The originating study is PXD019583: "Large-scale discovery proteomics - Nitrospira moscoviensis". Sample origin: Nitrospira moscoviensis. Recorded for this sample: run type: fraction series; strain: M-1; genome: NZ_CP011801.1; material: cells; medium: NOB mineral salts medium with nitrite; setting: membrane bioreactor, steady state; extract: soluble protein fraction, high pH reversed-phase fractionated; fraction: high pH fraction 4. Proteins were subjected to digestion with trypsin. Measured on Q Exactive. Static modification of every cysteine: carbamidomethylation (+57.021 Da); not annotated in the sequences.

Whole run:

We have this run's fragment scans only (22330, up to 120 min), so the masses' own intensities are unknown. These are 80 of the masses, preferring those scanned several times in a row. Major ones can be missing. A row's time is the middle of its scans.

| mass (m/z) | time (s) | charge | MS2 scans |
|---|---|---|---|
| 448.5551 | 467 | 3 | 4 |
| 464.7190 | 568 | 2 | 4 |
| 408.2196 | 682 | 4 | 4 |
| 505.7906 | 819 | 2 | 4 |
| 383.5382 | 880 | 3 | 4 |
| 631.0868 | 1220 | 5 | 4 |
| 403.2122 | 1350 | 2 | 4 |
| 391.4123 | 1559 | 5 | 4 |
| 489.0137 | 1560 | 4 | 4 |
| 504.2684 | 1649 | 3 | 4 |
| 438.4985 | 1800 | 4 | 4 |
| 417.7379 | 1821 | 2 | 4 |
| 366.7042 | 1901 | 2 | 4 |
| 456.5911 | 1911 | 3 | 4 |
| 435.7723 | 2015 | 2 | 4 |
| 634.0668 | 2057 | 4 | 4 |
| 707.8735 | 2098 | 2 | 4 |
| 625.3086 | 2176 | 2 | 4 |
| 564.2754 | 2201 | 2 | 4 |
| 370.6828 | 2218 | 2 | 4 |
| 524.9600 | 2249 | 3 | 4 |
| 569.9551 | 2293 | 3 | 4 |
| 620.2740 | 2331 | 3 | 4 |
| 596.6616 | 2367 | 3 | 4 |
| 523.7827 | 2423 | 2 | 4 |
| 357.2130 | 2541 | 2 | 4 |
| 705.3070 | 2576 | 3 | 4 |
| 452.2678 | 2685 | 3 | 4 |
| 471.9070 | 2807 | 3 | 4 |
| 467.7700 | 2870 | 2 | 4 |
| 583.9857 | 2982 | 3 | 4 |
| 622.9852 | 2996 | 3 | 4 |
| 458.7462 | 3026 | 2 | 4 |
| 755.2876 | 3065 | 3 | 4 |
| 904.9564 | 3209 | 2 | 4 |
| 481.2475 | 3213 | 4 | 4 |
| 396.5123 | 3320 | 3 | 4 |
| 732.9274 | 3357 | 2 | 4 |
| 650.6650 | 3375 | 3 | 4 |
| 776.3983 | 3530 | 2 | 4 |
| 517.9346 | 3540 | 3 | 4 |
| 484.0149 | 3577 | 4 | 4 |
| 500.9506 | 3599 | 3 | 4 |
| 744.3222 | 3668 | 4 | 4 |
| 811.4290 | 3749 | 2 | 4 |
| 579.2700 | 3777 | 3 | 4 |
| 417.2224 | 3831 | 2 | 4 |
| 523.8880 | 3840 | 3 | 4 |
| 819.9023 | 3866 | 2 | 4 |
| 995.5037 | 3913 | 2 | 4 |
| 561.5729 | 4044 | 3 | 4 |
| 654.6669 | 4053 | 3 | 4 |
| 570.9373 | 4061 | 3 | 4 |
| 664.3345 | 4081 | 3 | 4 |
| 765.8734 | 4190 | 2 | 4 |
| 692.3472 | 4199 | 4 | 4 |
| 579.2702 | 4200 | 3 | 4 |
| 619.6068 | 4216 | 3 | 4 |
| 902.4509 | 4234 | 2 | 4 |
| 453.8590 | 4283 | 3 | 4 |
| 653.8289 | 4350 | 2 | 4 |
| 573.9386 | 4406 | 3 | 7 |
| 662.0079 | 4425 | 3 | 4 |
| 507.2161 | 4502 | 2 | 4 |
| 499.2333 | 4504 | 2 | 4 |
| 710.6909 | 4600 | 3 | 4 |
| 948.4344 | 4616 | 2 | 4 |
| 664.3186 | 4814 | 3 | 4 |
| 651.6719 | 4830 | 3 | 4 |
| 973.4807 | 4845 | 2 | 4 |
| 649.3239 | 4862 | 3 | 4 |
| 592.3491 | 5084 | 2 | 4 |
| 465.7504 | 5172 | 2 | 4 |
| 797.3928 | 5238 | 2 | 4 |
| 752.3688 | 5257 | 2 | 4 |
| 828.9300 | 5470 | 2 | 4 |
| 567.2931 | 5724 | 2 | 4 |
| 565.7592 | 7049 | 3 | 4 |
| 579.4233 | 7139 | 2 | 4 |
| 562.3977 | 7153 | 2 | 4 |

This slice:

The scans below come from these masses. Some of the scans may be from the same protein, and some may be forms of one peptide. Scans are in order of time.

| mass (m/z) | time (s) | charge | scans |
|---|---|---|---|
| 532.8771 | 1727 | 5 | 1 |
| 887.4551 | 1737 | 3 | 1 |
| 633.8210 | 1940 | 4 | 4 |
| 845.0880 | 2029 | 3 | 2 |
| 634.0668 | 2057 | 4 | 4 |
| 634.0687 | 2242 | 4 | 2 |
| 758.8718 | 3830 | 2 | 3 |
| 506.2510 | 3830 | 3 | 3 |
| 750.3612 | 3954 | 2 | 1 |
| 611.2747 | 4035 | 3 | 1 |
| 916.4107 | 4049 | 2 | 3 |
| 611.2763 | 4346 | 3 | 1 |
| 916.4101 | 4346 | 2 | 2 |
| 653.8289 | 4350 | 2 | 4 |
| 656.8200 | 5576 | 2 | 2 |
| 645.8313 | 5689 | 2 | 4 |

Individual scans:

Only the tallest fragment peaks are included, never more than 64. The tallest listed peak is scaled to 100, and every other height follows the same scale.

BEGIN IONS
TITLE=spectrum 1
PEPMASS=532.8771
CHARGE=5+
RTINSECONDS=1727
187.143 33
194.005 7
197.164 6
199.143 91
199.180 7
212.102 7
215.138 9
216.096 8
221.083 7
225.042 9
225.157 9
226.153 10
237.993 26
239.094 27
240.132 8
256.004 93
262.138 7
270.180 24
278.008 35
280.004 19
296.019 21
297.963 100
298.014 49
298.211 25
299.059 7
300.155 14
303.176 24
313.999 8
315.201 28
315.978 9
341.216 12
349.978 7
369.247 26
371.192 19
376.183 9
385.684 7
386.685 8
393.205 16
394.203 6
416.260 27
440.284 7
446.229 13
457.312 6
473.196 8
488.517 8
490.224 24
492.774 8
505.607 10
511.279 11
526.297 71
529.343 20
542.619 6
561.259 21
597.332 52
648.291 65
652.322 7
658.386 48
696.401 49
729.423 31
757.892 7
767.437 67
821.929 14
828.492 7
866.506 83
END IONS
Assignment: KLSKPCQNKTEISQVGTISANNDK
Match confidence: high
Could also be: n/a
From: Chaperonin GroEL (groEL, A0A0K2G9S5)
Matched peaks: y2 +DK at 262.14, y3 +N at 376.18, y4 +N at 490.22, y5 +A at 561.26, y6 +S at 648.29, b4 at 457.31, b13++ at 757.89, b13+++ at 505.61, b14++ +Q at 821.93, y4-NH3 at 473.20, b2-NH3 at 225.16, b4-NH3 at 440.28

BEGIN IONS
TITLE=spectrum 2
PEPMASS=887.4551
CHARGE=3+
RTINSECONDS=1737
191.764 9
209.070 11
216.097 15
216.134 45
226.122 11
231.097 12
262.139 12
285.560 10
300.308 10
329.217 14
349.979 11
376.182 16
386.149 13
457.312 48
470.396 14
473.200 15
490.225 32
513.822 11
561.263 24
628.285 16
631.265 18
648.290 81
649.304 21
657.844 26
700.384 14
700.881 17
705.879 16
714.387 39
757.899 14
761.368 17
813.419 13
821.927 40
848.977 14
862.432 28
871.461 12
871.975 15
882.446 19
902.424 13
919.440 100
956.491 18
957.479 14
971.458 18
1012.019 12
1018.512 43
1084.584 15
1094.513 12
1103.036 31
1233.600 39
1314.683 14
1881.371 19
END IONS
Same neutral mass as scan 1, in a different charge state and at about the same time. The peaks in common include that scan's b4, b13++, b14++, y2, y3, y4, y5 and y6.
Assignment: KLSKPCQNKTEISQVGTISANNDK
Match confidence: very high
Could also be: n/a
From: Chaperonin GroEL (groEL, A0A0K2G9S5)
Matched peaks: y2 +DK at 262.14, y3 +N at 376.18, y4 +N at 490.23, y5 +A at 561.26, y6 +S at 648.29, y7 +I at 761.37, y8 +T at 862.43, y9 +G at 919.44, y10 +V at 1018.51, y12 +SQ at 1233.60, b3 +KLS at 329.22, b4 +K at 457.31, b6 +PC at 714.39, b8 +QN at 956.49, b9 +K at 1084.58, b11 +TE at 1314.68, b11++ at 657.84, b13++ +IS at 757.90, b14++ +Q at 821.93, b15++ +V at 871.46, y4-NH3 at 473.20, y6-NH3 at 631.27, y9-NH3 at 902.42, b12-NH3++ at 705.88, b14-NH3++ at 813.42, int(SQ) at 216.10, int(SK) at 216.13, int(TE) at 231.10, int(PCQ) at 386.15, int(PCQNK) at 628.29

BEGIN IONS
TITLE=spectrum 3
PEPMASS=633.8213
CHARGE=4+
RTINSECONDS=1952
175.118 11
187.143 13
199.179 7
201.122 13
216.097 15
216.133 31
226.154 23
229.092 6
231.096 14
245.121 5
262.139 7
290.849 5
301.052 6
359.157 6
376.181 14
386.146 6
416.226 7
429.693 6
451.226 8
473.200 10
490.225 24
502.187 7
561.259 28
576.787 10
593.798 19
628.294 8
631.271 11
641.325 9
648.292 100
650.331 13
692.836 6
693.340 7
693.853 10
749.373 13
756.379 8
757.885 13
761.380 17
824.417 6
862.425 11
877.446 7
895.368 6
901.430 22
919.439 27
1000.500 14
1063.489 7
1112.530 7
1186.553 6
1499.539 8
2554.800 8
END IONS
Compared with scan 2, this peptide measures about 128.09 Da lighter. Recurring here: that scan's y2, y3, y4, y5, y6, y7, y8 and y9. Moved by the same mass, divided by the ion's charge: that scan's b11++ to 593.80 (b10++ here), b13++ to 693.85 (b12++ here), b14++ to 757.89 (b13++ here).
Assignment: LSKPCQNKTEISQVGTISANNDK
Match confidence: very high
Could also be: n/a
From: Chaperonin GroEL (groEL, A0A0K2G9S5)
Matched peaks: y2 +DK at 262.14, y3 +N at 376.18, y4 +N at 490.23, y5 +A at 561.26, y6 +S at 648.29, y7 +I at 761.38, y8 +T at 862.43, y9 +G at 919.44, b2 +LS at 201.12, b10++ at 593.80, b11++ +I at 650.33, b12++ +S at 693.85, b13++ +Q at 757.89, y3-NH3 at 359.16, y4-NH3 at 473.20, y6-NH3 at 631.27, y9-H2O at 901.43, y9-H2O++ at 451.23, y10-H2O at 1000.50, b11-H2O++ at 641.33, b13-NH3++ at 749.37, b16-H2O++ at 877.45, int(SQ) at 216.10, int(SK) at 216.13, int(KP) at 226.15, int(NN) at 229.09, int(TE) at 231.10, int(PCQ) at 386.15

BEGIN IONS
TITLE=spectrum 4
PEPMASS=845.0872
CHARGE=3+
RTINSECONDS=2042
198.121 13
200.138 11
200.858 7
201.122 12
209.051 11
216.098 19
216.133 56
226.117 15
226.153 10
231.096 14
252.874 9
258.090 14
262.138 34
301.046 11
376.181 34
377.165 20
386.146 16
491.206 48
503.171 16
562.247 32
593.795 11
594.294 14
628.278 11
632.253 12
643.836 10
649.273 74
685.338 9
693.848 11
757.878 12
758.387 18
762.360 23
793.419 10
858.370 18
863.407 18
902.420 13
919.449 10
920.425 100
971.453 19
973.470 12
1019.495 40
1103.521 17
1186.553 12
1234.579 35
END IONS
Relative to scan 3, this peptide measures about 0.98 Da heavier. Shared peaks include that scan's b2, b10++, b12++, b13++, y2 and y3. Moved by the same mass: scan 3's y4 to 491.21, y5 to 562.25, y6 to 649.27, y7 to 762.36, y8 to 863.41.
Assignment: LSKPCQNKTEISQVGTISAN(+0.98)NDK
Match confidence: low
Could also be: LSKPCQNKTEISQVGTISANN(+0.98)DK (low)
Too few site-determining ions to place the modification firmly.
From: Chaperonin GroEL (groEL, A0A0K2G9S5)
Matched peaks, assuming the first: y2 +DK at 262.14, y3 +N at 376.18, y4 +N(+0.98) at 491.21, y5 +A at 562.25, y6 +S at 649.27, y7 +I at 762.36, y8 +T at 863.41, y9 +G at 920.43, y10 +V at 1019.50, y12 +SQ at 1234.58, b2 +LS at 201.12, b10++ at 593.80, b12++ +IS at 693.85, b13++ +Q at 757.88, y6-NH3 at 632.25, y9-H2O at 902.42, b12-NH3++ at 685.34, int(SK-H2O) at 198.12, int(SQ) at 216.10, int(SK) at 216.13, int(KP) at 226.15, int(TE) at 231.10, int(PC) at 258.09, int(PCQ) at 386.15, int(PCQNK) at 628.28, b10++ isotope at 594.29

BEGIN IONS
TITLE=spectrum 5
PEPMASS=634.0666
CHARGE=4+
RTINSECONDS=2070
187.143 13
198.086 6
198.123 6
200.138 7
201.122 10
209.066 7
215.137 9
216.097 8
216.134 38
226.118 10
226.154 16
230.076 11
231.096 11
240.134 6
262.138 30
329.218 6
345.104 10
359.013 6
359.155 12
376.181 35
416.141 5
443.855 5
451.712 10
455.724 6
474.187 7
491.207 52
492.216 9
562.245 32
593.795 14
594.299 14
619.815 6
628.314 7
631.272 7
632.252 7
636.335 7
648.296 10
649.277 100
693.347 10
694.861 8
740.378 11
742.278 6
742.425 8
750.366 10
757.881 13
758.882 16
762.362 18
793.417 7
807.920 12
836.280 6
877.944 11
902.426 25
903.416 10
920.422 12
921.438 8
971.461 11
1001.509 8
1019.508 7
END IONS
Compared with scan 3, the neutral mass is about 0.98 Da heavier. Shared peaks include that scan's b2, b10++, b13++, y2 and y3. Moved by the same mass: scan 3's y4 to 491.21, y5 to 562.25, y6 to 649.28, y7 to 762.36, y9 to 920.42.
Assignment: LSKPCQNKTEISQVGTISAN(+0.98)NDK
Match confidence: high
Could also be: LSKPCQNKTEISQVGTISANN(+0.98)DK (very low)
Too few site-determining ions to place the modification firmly.
From: Chaperonin GroEL (groEL, A0A0K2G9S5)
Matched peaks, assuming the first: y2 +DK at 262.14, y3 +N at 376.18, y4 +N(+0.98) at 491.21, y5 +A at 562.25, y6 +S at 649.28, y7 +I at 762.36, y9 +GT at 920.42, y10 +V at 1019.51, b2 +LS at 201.12, b3 +K at 329.22, b10++ at 593.80, b13++ +ISQ at 757.88, y3-NH3 at 359.16, y4-NH3 at 474.19, y6-H2O at 631.27, y6-NH3 at 632.25, y9-H2O at 902.43, y9-H2O++ at 451.71, b16-NH3++ at 877.94, int(TI-CO) at 187.14, int(SQ-H2O) at 198.09, int(SK-H2O) at 198.12, int(TI) at 215.14, int(SQ) at 216.10, int(SK) at 216.13, int(KP) at 226.15, int(N(+0.98)N) at 230.08, int(TE) at 231.10, int(N(+0.98)ND) at 345.10, int(AN(+0.98)ND) at 416.14, b10++ isotope at 594.30

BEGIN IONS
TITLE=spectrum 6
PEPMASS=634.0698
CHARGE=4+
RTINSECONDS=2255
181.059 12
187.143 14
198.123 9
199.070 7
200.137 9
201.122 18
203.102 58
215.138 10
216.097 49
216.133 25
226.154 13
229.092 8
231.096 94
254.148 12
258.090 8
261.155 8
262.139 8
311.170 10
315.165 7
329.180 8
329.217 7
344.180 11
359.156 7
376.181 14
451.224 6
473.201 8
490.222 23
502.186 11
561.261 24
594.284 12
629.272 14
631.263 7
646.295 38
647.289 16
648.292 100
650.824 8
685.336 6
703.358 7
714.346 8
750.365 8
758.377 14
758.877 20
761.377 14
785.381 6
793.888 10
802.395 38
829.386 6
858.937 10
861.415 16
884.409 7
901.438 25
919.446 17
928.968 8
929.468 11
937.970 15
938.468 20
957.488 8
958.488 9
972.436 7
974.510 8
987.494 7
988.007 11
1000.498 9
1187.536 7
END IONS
Same precursor as scan 5, but 3 min later. A modification may sit on another residue here, which would move the fragments between the two sites. The peaks in common include that scan's b2, b3, y2 and y3.
Assignment: LSKPCQN(+0.98)KTEISQVGTISANNDK
Match confidence: high
Could also be: LSKPCQ(+0.98)NKTEISQVGTISANNDK (very low)
Too few site-determining ions to place the modification firmly.
From: Chaperonin GroEL (groEL, A0A0K2G9S5)
Matched peaks, assuming the first: y2 +DK at 262.14, y3 +N at 376.18, y4 +N at 490.22, y5 +A at 561.26, y6 +S at 648.29, y7 +I at 761.38, y9 +GT at 919.45, b2 +LS at 201.12, b3 +K at 329.22, b7 at 829.39, b8 +K at 957.49, b10++ +TE at 594.28, b11++ +I at 650.82, b13++ +SQ at 758.38, y3-NH3 at 359.16, y4-NH3 at 473.20, y6-NH3 at 631.26, y9-H2O at 901.44, y9-H2O++ at 451.22, y10-H2O at 1000.50, b12-H2O++ at 685.34, int(ISQ-H2O) at 311.17, int(SQV) at 315.17, int(ISQ) at 329.18, int(TEI) at 344.18, int(PCQN(+0.98)K) at 629.27, b13++ isotope at 758.88, b8 isotope at 958.49

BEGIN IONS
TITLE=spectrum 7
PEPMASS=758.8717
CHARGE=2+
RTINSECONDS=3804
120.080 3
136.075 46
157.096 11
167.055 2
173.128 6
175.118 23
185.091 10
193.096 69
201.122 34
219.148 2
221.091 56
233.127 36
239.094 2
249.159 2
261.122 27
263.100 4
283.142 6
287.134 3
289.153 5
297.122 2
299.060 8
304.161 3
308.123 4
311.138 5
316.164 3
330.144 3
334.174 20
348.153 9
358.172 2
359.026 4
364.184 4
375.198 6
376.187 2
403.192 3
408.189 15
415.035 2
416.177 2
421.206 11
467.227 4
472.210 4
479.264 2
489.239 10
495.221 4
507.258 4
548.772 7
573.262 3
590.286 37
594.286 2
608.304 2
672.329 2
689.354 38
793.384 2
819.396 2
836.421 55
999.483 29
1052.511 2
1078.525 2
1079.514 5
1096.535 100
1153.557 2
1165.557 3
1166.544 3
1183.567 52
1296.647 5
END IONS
Assignment: GYISPYFVTNAER
Match confidence: very high
Could also be: n/a
From: Chaperonin GroEL (groEL, A0A0K2G9S5)
Matched peaks: y1 +R at 175.12, y2 +E at 304.16, y3 +A at 375.20, y4 +N at 489.24, y5 +T at 590.29, y6 +V at 689.35, y7 +F at 836.42, y8 +Y at 999.48, y9 +P at 1096.54, y9++ at 548.77, y10 +S at 1183.57, y11 +I at 1296.65, b2 +GY at 221.09, b3 +I at 334.17, b4 +S at 421.21, y2-NH3 at 287.13, y3-NH3 at 358.17, y4-NH3 at 472.21, y5-NH3 at 573.26, y6-NH3 at 672.33, y7-NH3 at 819.40, y9-H2O at 1078.53, y9-NH3 at 1079.51, y10-H2O at 1165.56, y10-NH3 at 1166.54, b3-H2O at 316.16, b4-H2O at 403.19, a2 at 193.10, int(SP-CO) at 157.10, int(IS-CO) at 173.13, int(SP) at 185.09, int(IS) at 201.12, int(PY-CO) at 233.13, int(PY) at 261.12, int(YF-CO) at 283.14, int(YF) at 311.14, int(SPY-H2O) at 330.14, int(SPY) at 348.15, int(YIS) at 364.18, int(PYF) at 408.19, int(TNAE) at 416.18, int(SPYF) at 495.22, int(PYFV) at 507.26, int(PYFVT) at 608.30, immonium F at 120.08, immonium Y at 136.08

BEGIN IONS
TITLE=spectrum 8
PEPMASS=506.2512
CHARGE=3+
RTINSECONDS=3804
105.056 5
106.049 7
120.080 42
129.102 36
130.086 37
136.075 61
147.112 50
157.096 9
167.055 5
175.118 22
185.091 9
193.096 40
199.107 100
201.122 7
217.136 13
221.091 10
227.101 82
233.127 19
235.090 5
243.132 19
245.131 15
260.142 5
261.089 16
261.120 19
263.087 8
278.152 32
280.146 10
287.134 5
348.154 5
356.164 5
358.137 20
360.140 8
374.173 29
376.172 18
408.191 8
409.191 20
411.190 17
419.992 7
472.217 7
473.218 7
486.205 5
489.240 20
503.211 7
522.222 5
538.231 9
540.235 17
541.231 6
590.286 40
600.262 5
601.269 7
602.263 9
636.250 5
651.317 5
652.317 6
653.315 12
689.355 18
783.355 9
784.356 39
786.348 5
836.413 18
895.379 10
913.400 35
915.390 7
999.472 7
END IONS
The same neutral mass as scan 7, in a different charge state and at about the same time. Recurring here: scan 7's b2, y1, y4, y5, y6 and y7.
Assignment: GYISPYFVTNAER
Match confidence: very high
Could also be: n/a
From: Chaperonin GroEL (groEL, A0A0K2G9S5)
Matched peaks: y1 +R at 175.12, y4 +NAE at 489.24, y5 +T at 590.29, y6 +V at 689.36, y7 +F at 836.41, b2 +GY at 221.09, y2-NH3 at 287.13, y4-NH3 at 472.22, a2 at 193.10, int(SPY) at 348.15, int(PYF) at 408.19, immonium F at 120.08, immonium Y at 136.08

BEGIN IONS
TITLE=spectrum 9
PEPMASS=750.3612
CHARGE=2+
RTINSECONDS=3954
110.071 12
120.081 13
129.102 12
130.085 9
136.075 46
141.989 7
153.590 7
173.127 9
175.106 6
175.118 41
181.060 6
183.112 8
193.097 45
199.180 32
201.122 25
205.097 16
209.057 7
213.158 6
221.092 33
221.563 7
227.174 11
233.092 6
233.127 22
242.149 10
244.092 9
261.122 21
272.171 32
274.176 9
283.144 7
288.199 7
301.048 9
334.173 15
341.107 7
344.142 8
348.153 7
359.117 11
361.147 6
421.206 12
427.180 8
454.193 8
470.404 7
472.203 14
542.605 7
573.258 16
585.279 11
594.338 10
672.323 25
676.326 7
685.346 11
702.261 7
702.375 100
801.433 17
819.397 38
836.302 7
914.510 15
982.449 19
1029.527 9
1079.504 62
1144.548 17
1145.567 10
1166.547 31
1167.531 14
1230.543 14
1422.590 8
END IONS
Compared with scan 7, the neutral mass is about 17.02 Da lighter. Recurring here: scan 7's b2, b3, b4 and y1. Shifted by that mass: scan 7's y5 to 573.26, y6 to 672.32, y7 to 819.40, y8 to 982.45, y9 to 1079.50.
Assignment: GYISPYFVTN(-17.03)AER
Match confidence: moderate
Could also be: n/a
From: Chaperonin GroEL (groEL, A0A0K2G9S5), if the peptide is right
Matched peaks: y1 +R at 175.12, y5 at 573.26, y6 +V at 672.32, y7 +F at 819.40, y8 +Y at 982.45, y9 +P at 1079.50, y10 +S at 1166.55, b2 +GY at 221.09, b3 +I at 334.17, b4 +S at 421.21, y4-H2O at 454.19, a2 at 193.10, int(SPY) at 348.15, immonium F at 120.08, immonium Y at 136.08

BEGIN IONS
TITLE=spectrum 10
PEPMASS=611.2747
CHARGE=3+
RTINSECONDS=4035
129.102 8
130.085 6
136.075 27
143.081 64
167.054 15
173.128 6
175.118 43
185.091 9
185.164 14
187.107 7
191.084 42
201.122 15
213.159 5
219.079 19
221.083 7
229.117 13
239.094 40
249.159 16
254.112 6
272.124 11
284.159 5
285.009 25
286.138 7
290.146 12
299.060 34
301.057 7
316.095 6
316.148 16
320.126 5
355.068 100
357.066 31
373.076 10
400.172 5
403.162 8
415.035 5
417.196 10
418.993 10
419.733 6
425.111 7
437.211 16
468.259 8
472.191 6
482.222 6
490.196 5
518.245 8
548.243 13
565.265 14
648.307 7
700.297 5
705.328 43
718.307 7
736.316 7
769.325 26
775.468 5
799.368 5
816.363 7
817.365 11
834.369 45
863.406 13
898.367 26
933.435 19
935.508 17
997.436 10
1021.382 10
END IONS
Assignment: SMTTSLDVVEGM(+15.99)QFDR
Match confidence: very high
Could also be: n/a
From: Chaperonin GroEL (groEL, A0A0K2G9S5)
Matched peaks: y1 +R at 175.12, y2 +D at 290.15, y3 +F at 437.21, y4 +Q at 565.27, y6 +GM(+15.99) at 769.33, y7 +E at 898.37, y8 +V at 997.44, b2 +SM at 219.08, b3 +T at 320.13, b7 at 736.32, y4-NH3 at 548.24, y5-CH4SO at 648.31, y6-CH4SO at 705.33, y7-CH4SO at 834.37, y8-CH4SO at 933.44, b4-H2O at 403.16, b5-H2O at 490.20, b7-H2O at 718.31, b8-H2O at 817.37, a2 at 191.08, int(VEG) at 286.14, int(SLD) at 316.15, int(TSLD) at 417.20

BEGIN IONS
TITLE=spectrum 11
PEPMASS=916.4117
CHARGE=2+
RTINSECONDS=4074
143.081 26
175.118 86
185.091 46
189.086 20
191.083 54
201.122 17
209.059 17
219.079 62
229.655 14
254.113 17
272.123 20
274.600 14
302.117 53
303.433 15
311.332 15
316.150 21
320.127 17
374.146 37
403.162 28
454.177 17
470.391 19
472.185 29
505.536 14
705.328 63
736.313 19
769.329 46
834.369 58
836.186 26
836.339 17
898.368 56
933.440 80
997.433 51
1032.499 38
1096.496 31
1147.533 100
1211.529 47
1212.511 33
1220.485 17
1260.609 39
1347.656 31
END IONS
Same neutral mass as scan 10, at another charge. Recurring here: scan 10's b2, b3, b7, y1, y6, y7 and y8.
Assignment: SMTTSLDVVEGM(+15.99)QFDR
Match confidence: very high
Could also be: n/a
From: Chaperonin GroEL (groEL, A0A0K2G9S5)
Matched peaks: y1 +R at 175.12, y6 at 769.33, y7 +E at 898.37, y8 +V at 997.43, y9 +V at 1096.50, y10 +D at 1211.53, b2 +SM at 219.08, b3 +T at 320.13, b7 at 736.31, y6-CH4SO at 705.33, y7-CH4SO at 834.37, y8-CH4SO at 933.44, y9-CH4SO at 1032.50, y10-CH4SO at 1147.53, y11-CH4SO at 1260.61, b3-H2O at 302.12, b4-H2O at 403.16, a2 at 191.08, int(SLD) at 316.15

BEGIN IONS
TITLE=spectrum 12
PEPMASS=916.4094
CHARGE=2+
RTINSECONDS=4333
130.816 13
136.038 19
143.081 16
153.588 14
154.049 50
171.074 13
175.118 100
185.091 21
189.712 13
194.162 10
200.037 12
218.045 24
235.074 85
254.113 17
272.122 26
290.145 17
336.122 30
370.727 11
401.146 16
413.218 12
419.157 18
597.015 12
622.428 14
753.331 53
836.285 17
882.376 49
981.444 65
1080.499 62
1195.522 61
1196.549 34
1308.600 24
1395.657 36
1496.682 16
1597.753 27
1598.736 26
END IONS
Assignment: SM(+15.99)TTSLDVVEGMQFDR
Match confidence: very high
Could also be: n/a
From: Chaperonin GroEL (groEL, A0A0K2G9S5)
Matched peaks: y1 +R at 175.12, y2 +D at 290.15, y6 at 753.33, y7 +E at 882.38, y8 +V at 981.44, y9 +V at 1080.50, y10 +D at 1195.52, y12 +SL at 1395.66, y13 +T at 1496.68, y14 +T at 1597.75, b2 +SM(+15.99) at 235.07, b3 +T at 336.12, b2-CH4SO at 171.07, b3-CH4SO at 272.12, b4-H2O at 419.16

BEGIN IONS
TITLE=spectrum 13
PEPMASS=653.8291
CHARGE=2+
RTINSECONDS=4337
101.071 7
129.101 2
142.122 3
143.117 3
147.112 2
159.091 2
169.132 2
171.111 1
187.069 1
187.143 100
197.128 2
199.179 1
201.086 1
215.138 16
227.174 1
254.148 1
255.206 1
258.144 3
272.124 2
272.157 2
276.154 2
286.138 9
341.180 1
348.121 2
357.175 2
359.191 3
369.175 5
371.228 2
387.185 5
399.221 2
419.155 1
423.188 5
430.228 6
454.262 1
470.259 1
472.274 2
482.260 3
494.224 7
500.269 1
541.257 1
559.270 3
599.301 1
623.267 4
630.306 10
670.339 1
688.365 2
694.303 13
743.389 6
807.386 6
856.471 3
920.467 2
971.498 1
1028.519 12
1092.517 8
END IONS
Assignment: TIGDLIAEAM(+15.99)EK
Match confidence: very high
Could also be: n/a
From: Chaperonin GroEL (groEL, A0A0K2G9S5)
Matched peaks: y1 +K at 147.11, y2 +E at 276.15, y3 +M(+15.99) at 423.19, y4 +A at 494.22, y5 +E at 623.27, y6 +A at 694.30, y7 +I at 807.39, y8 +L at 920.47, y10 +GD at 1092.52, b2 +TI at 215.14, b3 +G at 272.16, b4 +D at 387.19, b5 +L at 500.27, y1-H2O at 129.10, y2-H2O at 258.14, y4-CH4SO at 430.23, y5-CH4SO at 559.27, y6-CH4SO at 630.31, y7-CH4SO at 743.39, y8-CH4SO at 856.47, y9-CH4SO at 971.50, y10-CH4SO at 1028.52, b2-H2O at 197.13, b3-H2O at 254.15, b4-H2O at 369.18, b5-H2O at 482.26, a2 at 187.14, a4 at 359.19, a5 at 472.27, int(IG-CO) at 143.12, int(IG) at 171.11, int(LI-CO) at 199.18, int(AE) at 201.09, int(LI) at 227.17, int(AEA) at 272.12, int(IGD) at 286.14, int(EAM(+15.99)) at 348.12, int(IGDL) at 399.22, int(AEAM(+15.99)) at 419.16

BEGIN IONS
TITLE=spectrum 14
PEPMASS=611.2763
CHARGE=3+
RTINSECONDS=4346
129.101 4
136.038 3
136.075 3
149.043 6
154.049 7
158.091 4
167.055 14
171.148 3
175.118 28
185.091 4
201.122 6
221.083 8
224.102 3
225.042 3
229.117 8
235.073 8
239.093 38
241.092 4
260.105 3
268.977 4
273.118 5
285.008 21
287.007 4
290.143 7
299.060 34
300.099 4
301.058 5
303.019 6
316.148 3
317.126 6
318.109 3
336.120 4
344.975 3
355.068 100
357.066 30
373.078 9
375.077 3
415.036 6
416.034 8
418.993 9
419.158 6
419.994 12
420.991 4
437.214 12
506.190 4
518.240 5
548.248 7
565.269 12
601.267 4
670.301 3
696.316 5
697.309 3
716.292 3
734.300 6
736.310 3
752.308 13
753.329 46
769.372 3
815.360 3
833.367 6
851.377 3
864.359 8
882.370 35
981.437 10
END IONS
Same neutral mass as scan 12, in a different charge state and at about the same time. The peaks in common include that scan's b2, b3, y1, y2, y6, y7 and y8.
Assignment: SM(+15.99)TTSLDVVEGMQFDR
Match confidence: very high
Could also be: n/a
From: Chaperonin GroEL (groEL, A0A0K2G9S5)
Matched peaks: y1 +R at 175.12, y2 +D at 290.14, y3 +F at 437.21, y4 +Q at 565.27, y5 +M at 696.32, y6 +G at 753.33, y7 +E at 882.37, y8 +V at 981.44, b2 +SM(+15.99) at 235.07, b3 +T at 336.12, b7 at 752.31, b8 +V at 851.38, y1-NH3 at 158.09, y2-NH3 at 273.12, y4-NH3 at 548.25, y6-NH3 at 736.31, y7-H2O at 864.36, b3-H2O at 318.11, b4-H2O at 419.16, b5-H2O at 506.19, b7-H2O at 734.30, b8-H2O at 833.37, int(SLD) at 316.15, int(GMQ) at 317.13

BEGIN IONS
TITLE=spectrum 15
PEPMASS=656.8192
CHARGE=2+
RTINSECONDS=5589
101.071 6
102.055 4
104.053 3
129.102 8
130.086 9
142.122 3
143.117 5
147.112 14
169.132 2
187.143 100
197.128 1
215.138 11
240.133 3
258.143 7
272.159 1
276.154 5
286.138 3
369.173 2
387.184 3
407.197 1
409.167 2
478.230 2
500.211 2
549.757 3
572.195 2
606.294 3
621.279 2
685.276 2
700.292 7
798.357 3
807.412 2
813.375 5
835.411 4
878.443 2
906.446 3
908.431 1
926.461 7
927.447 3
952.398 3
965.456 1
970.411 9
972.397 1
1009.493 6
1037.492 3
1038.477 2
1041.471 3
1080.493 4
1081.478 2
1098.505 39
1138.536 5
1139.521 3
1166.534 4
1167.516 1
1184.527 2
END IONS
Compared with scan 13, the neutral mass is about 5.98 Da heavier. The peaks in common include scan 13's b2, b3, b4, y1 and y2. Moved by the same mass: that scan's y6 to 700.29, y7 to 813.38, y8 to 926.46, y10 to 1098.51.
Assignment: TIGDLIAEAMEK and a sodium ion in place of a proton (+21.982 Da), position not fixed by the fragments
Match confidence: high
Could also be: n/a
From: Chaperonin GroEL (groEL, A0A0K2G9S5)
Matched peaks: y1 +K at 147.11, y2 +E at 276.15, y3 +M at 407.20, y4 +A at 478.23, y6 +AE(+21.98) at 700.29, y7 +I at 813.38, y8 +L at 926.46, y10 +GD at 1098.51, y10++ at 549.76, y11++ +I at 606.29, b2 +TI at 215.14, b3 +G at 272.16, b4 +D at 387.18, b8 at 835.41, b9 +A at 906.45, b10 +M at 1037.49, b11 +E at 1166.53, y1-H2O at 129.10, y1-NH3 at 130.09, y2-H2O at 258.14, y10-H2O at 1080.49, y10-NH3 at 1081.48, b2-H2O at 197.13, b4-H2O at 369.17, a2 at 187.14, a8 at 807.41, a10 at 1009.49, a11 at 1138.54, int(IGD) at 286.14, immonium E at 102.06, immonium M at 104.05

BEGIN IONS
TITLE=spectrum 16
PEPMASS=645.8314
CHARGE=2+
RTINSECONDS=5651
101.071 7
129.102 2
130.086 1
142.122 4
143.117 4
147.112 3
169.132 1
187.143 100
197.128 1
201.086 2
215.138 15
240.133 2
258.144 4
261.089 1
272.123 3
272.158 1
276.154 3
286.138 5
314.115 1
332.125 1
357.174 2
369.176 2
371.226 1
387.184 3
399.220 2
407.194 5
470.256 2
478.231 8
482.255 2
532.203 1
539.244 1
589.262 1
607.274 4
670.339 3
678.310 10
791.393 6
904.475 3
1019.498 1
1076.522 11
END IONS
Relative to scan 13, the neutral mass is about 16.00 Da lighter. Recurring here: scan 13's b2, b3, b4, y1 and y2. Moved by the same mass: that scan's y3 to 407.19, y4 to 478.23, y5 to 607.27, y6 to 678.31, y7 to 791.39.
Assignment: TIGDLIAEAMEK
Match confidence: very high
Could also be: n/a
From: Chaperonin GroEL (groEL, A0A0K2G9S5)
Matched peaks: y1 +K at 147.11, y2 +E at 276.15, y3 +M at 407.19, y4 +A at 478.23, y5 +E at 607.27, y6 +A at 678.31, y7 +I at 791.39, y8 +L at 904.48, y9 +D at 1019.50, y10 +G at 1076.52, b2 +TI at 215.14, b3 +G at 272.16, b4 +D at 387.18, y1-H2O at 129.10, y1-NH3 at 130.09, y2-H2O at 258.14, y5-H2O at 589.26, b2-H2O at 197.13, b4-H2O at 369.18, b5-H2O at 482.26, a2 at 187.14, int(AE) at 201.09, int(ME) at 261.09, int(AEA) at 272.12, int(IGD) at 286.14, int(EAM-H2O) at 314.12, int(EAM) at 332.13, int(IGDL) at 399.22

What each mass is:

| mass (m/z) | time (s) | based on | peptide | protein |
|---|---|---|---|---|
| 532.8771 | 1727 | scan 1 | KLSKPCQNKTEISQVGTISANNDK | groEL |
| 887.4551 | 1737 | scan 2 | KLSKPCQNKTEISQVGTISANNDK | groEL |
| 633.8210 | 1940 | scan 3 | LSKPCQNKTEISQVGTISANNDK | groEL |
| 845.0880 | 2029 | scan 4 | LSKPCQNKTEISQVGTISAN(+0.98)NDK (site uncertain) | groEL |
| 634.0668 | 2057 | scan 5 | LSKPCQNKTEISQVGTISAN(+0.98)NDK (site uncertain) | groEL |
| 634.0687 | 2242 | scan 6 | LSKPCQN(+0.98)KTEISQVGTISANNDK (site uncertain) | groEL |
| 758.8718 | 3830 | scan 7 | GYISPYFVTNAER | groEL |
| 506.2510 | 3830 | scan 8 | GYISPYFVTNAER | groEL |
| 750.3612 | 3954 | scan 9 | GYISPYFVTN(-17.03)AER (uncertain) | groEL, if the peptide is right |
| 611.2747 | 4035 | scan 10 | SMTTSLDVVEGM(+15.99)QFDR | groEL |
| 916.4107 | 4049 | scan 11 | SMTTSLDVVEGM(+15.99)QFDR | groEL |
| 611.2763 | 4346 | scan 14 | SM(+15.99)TTSLDVVEGMQFDR | groEL |
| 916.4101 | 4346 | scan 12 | SM(+15.99)TTSLDVVEGMQFDR | groEL |
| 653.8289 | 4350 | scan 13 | TIGDLIAEAM(+15.99)EK | groEL |
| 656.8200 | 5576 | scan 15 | TIGDLIAEAMEK with a sodium ion in place of a proton (+21.982 Da) (unlocalised) | groEL |
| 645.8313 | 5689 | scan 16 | TIGDLIAEAMEK | groEL |

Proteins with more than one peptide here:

- Scans 1, 2, 3, 4, 5, 6, 7, 8, 10, 11, 12, 13, 14, 15 and 16: 5 peptides of Chaperonin GroEL (groEL, A0A0K2G9S5). These scans cover residues 132-167 and 181-209 of its 545 residues. Scan 9 may belong here too.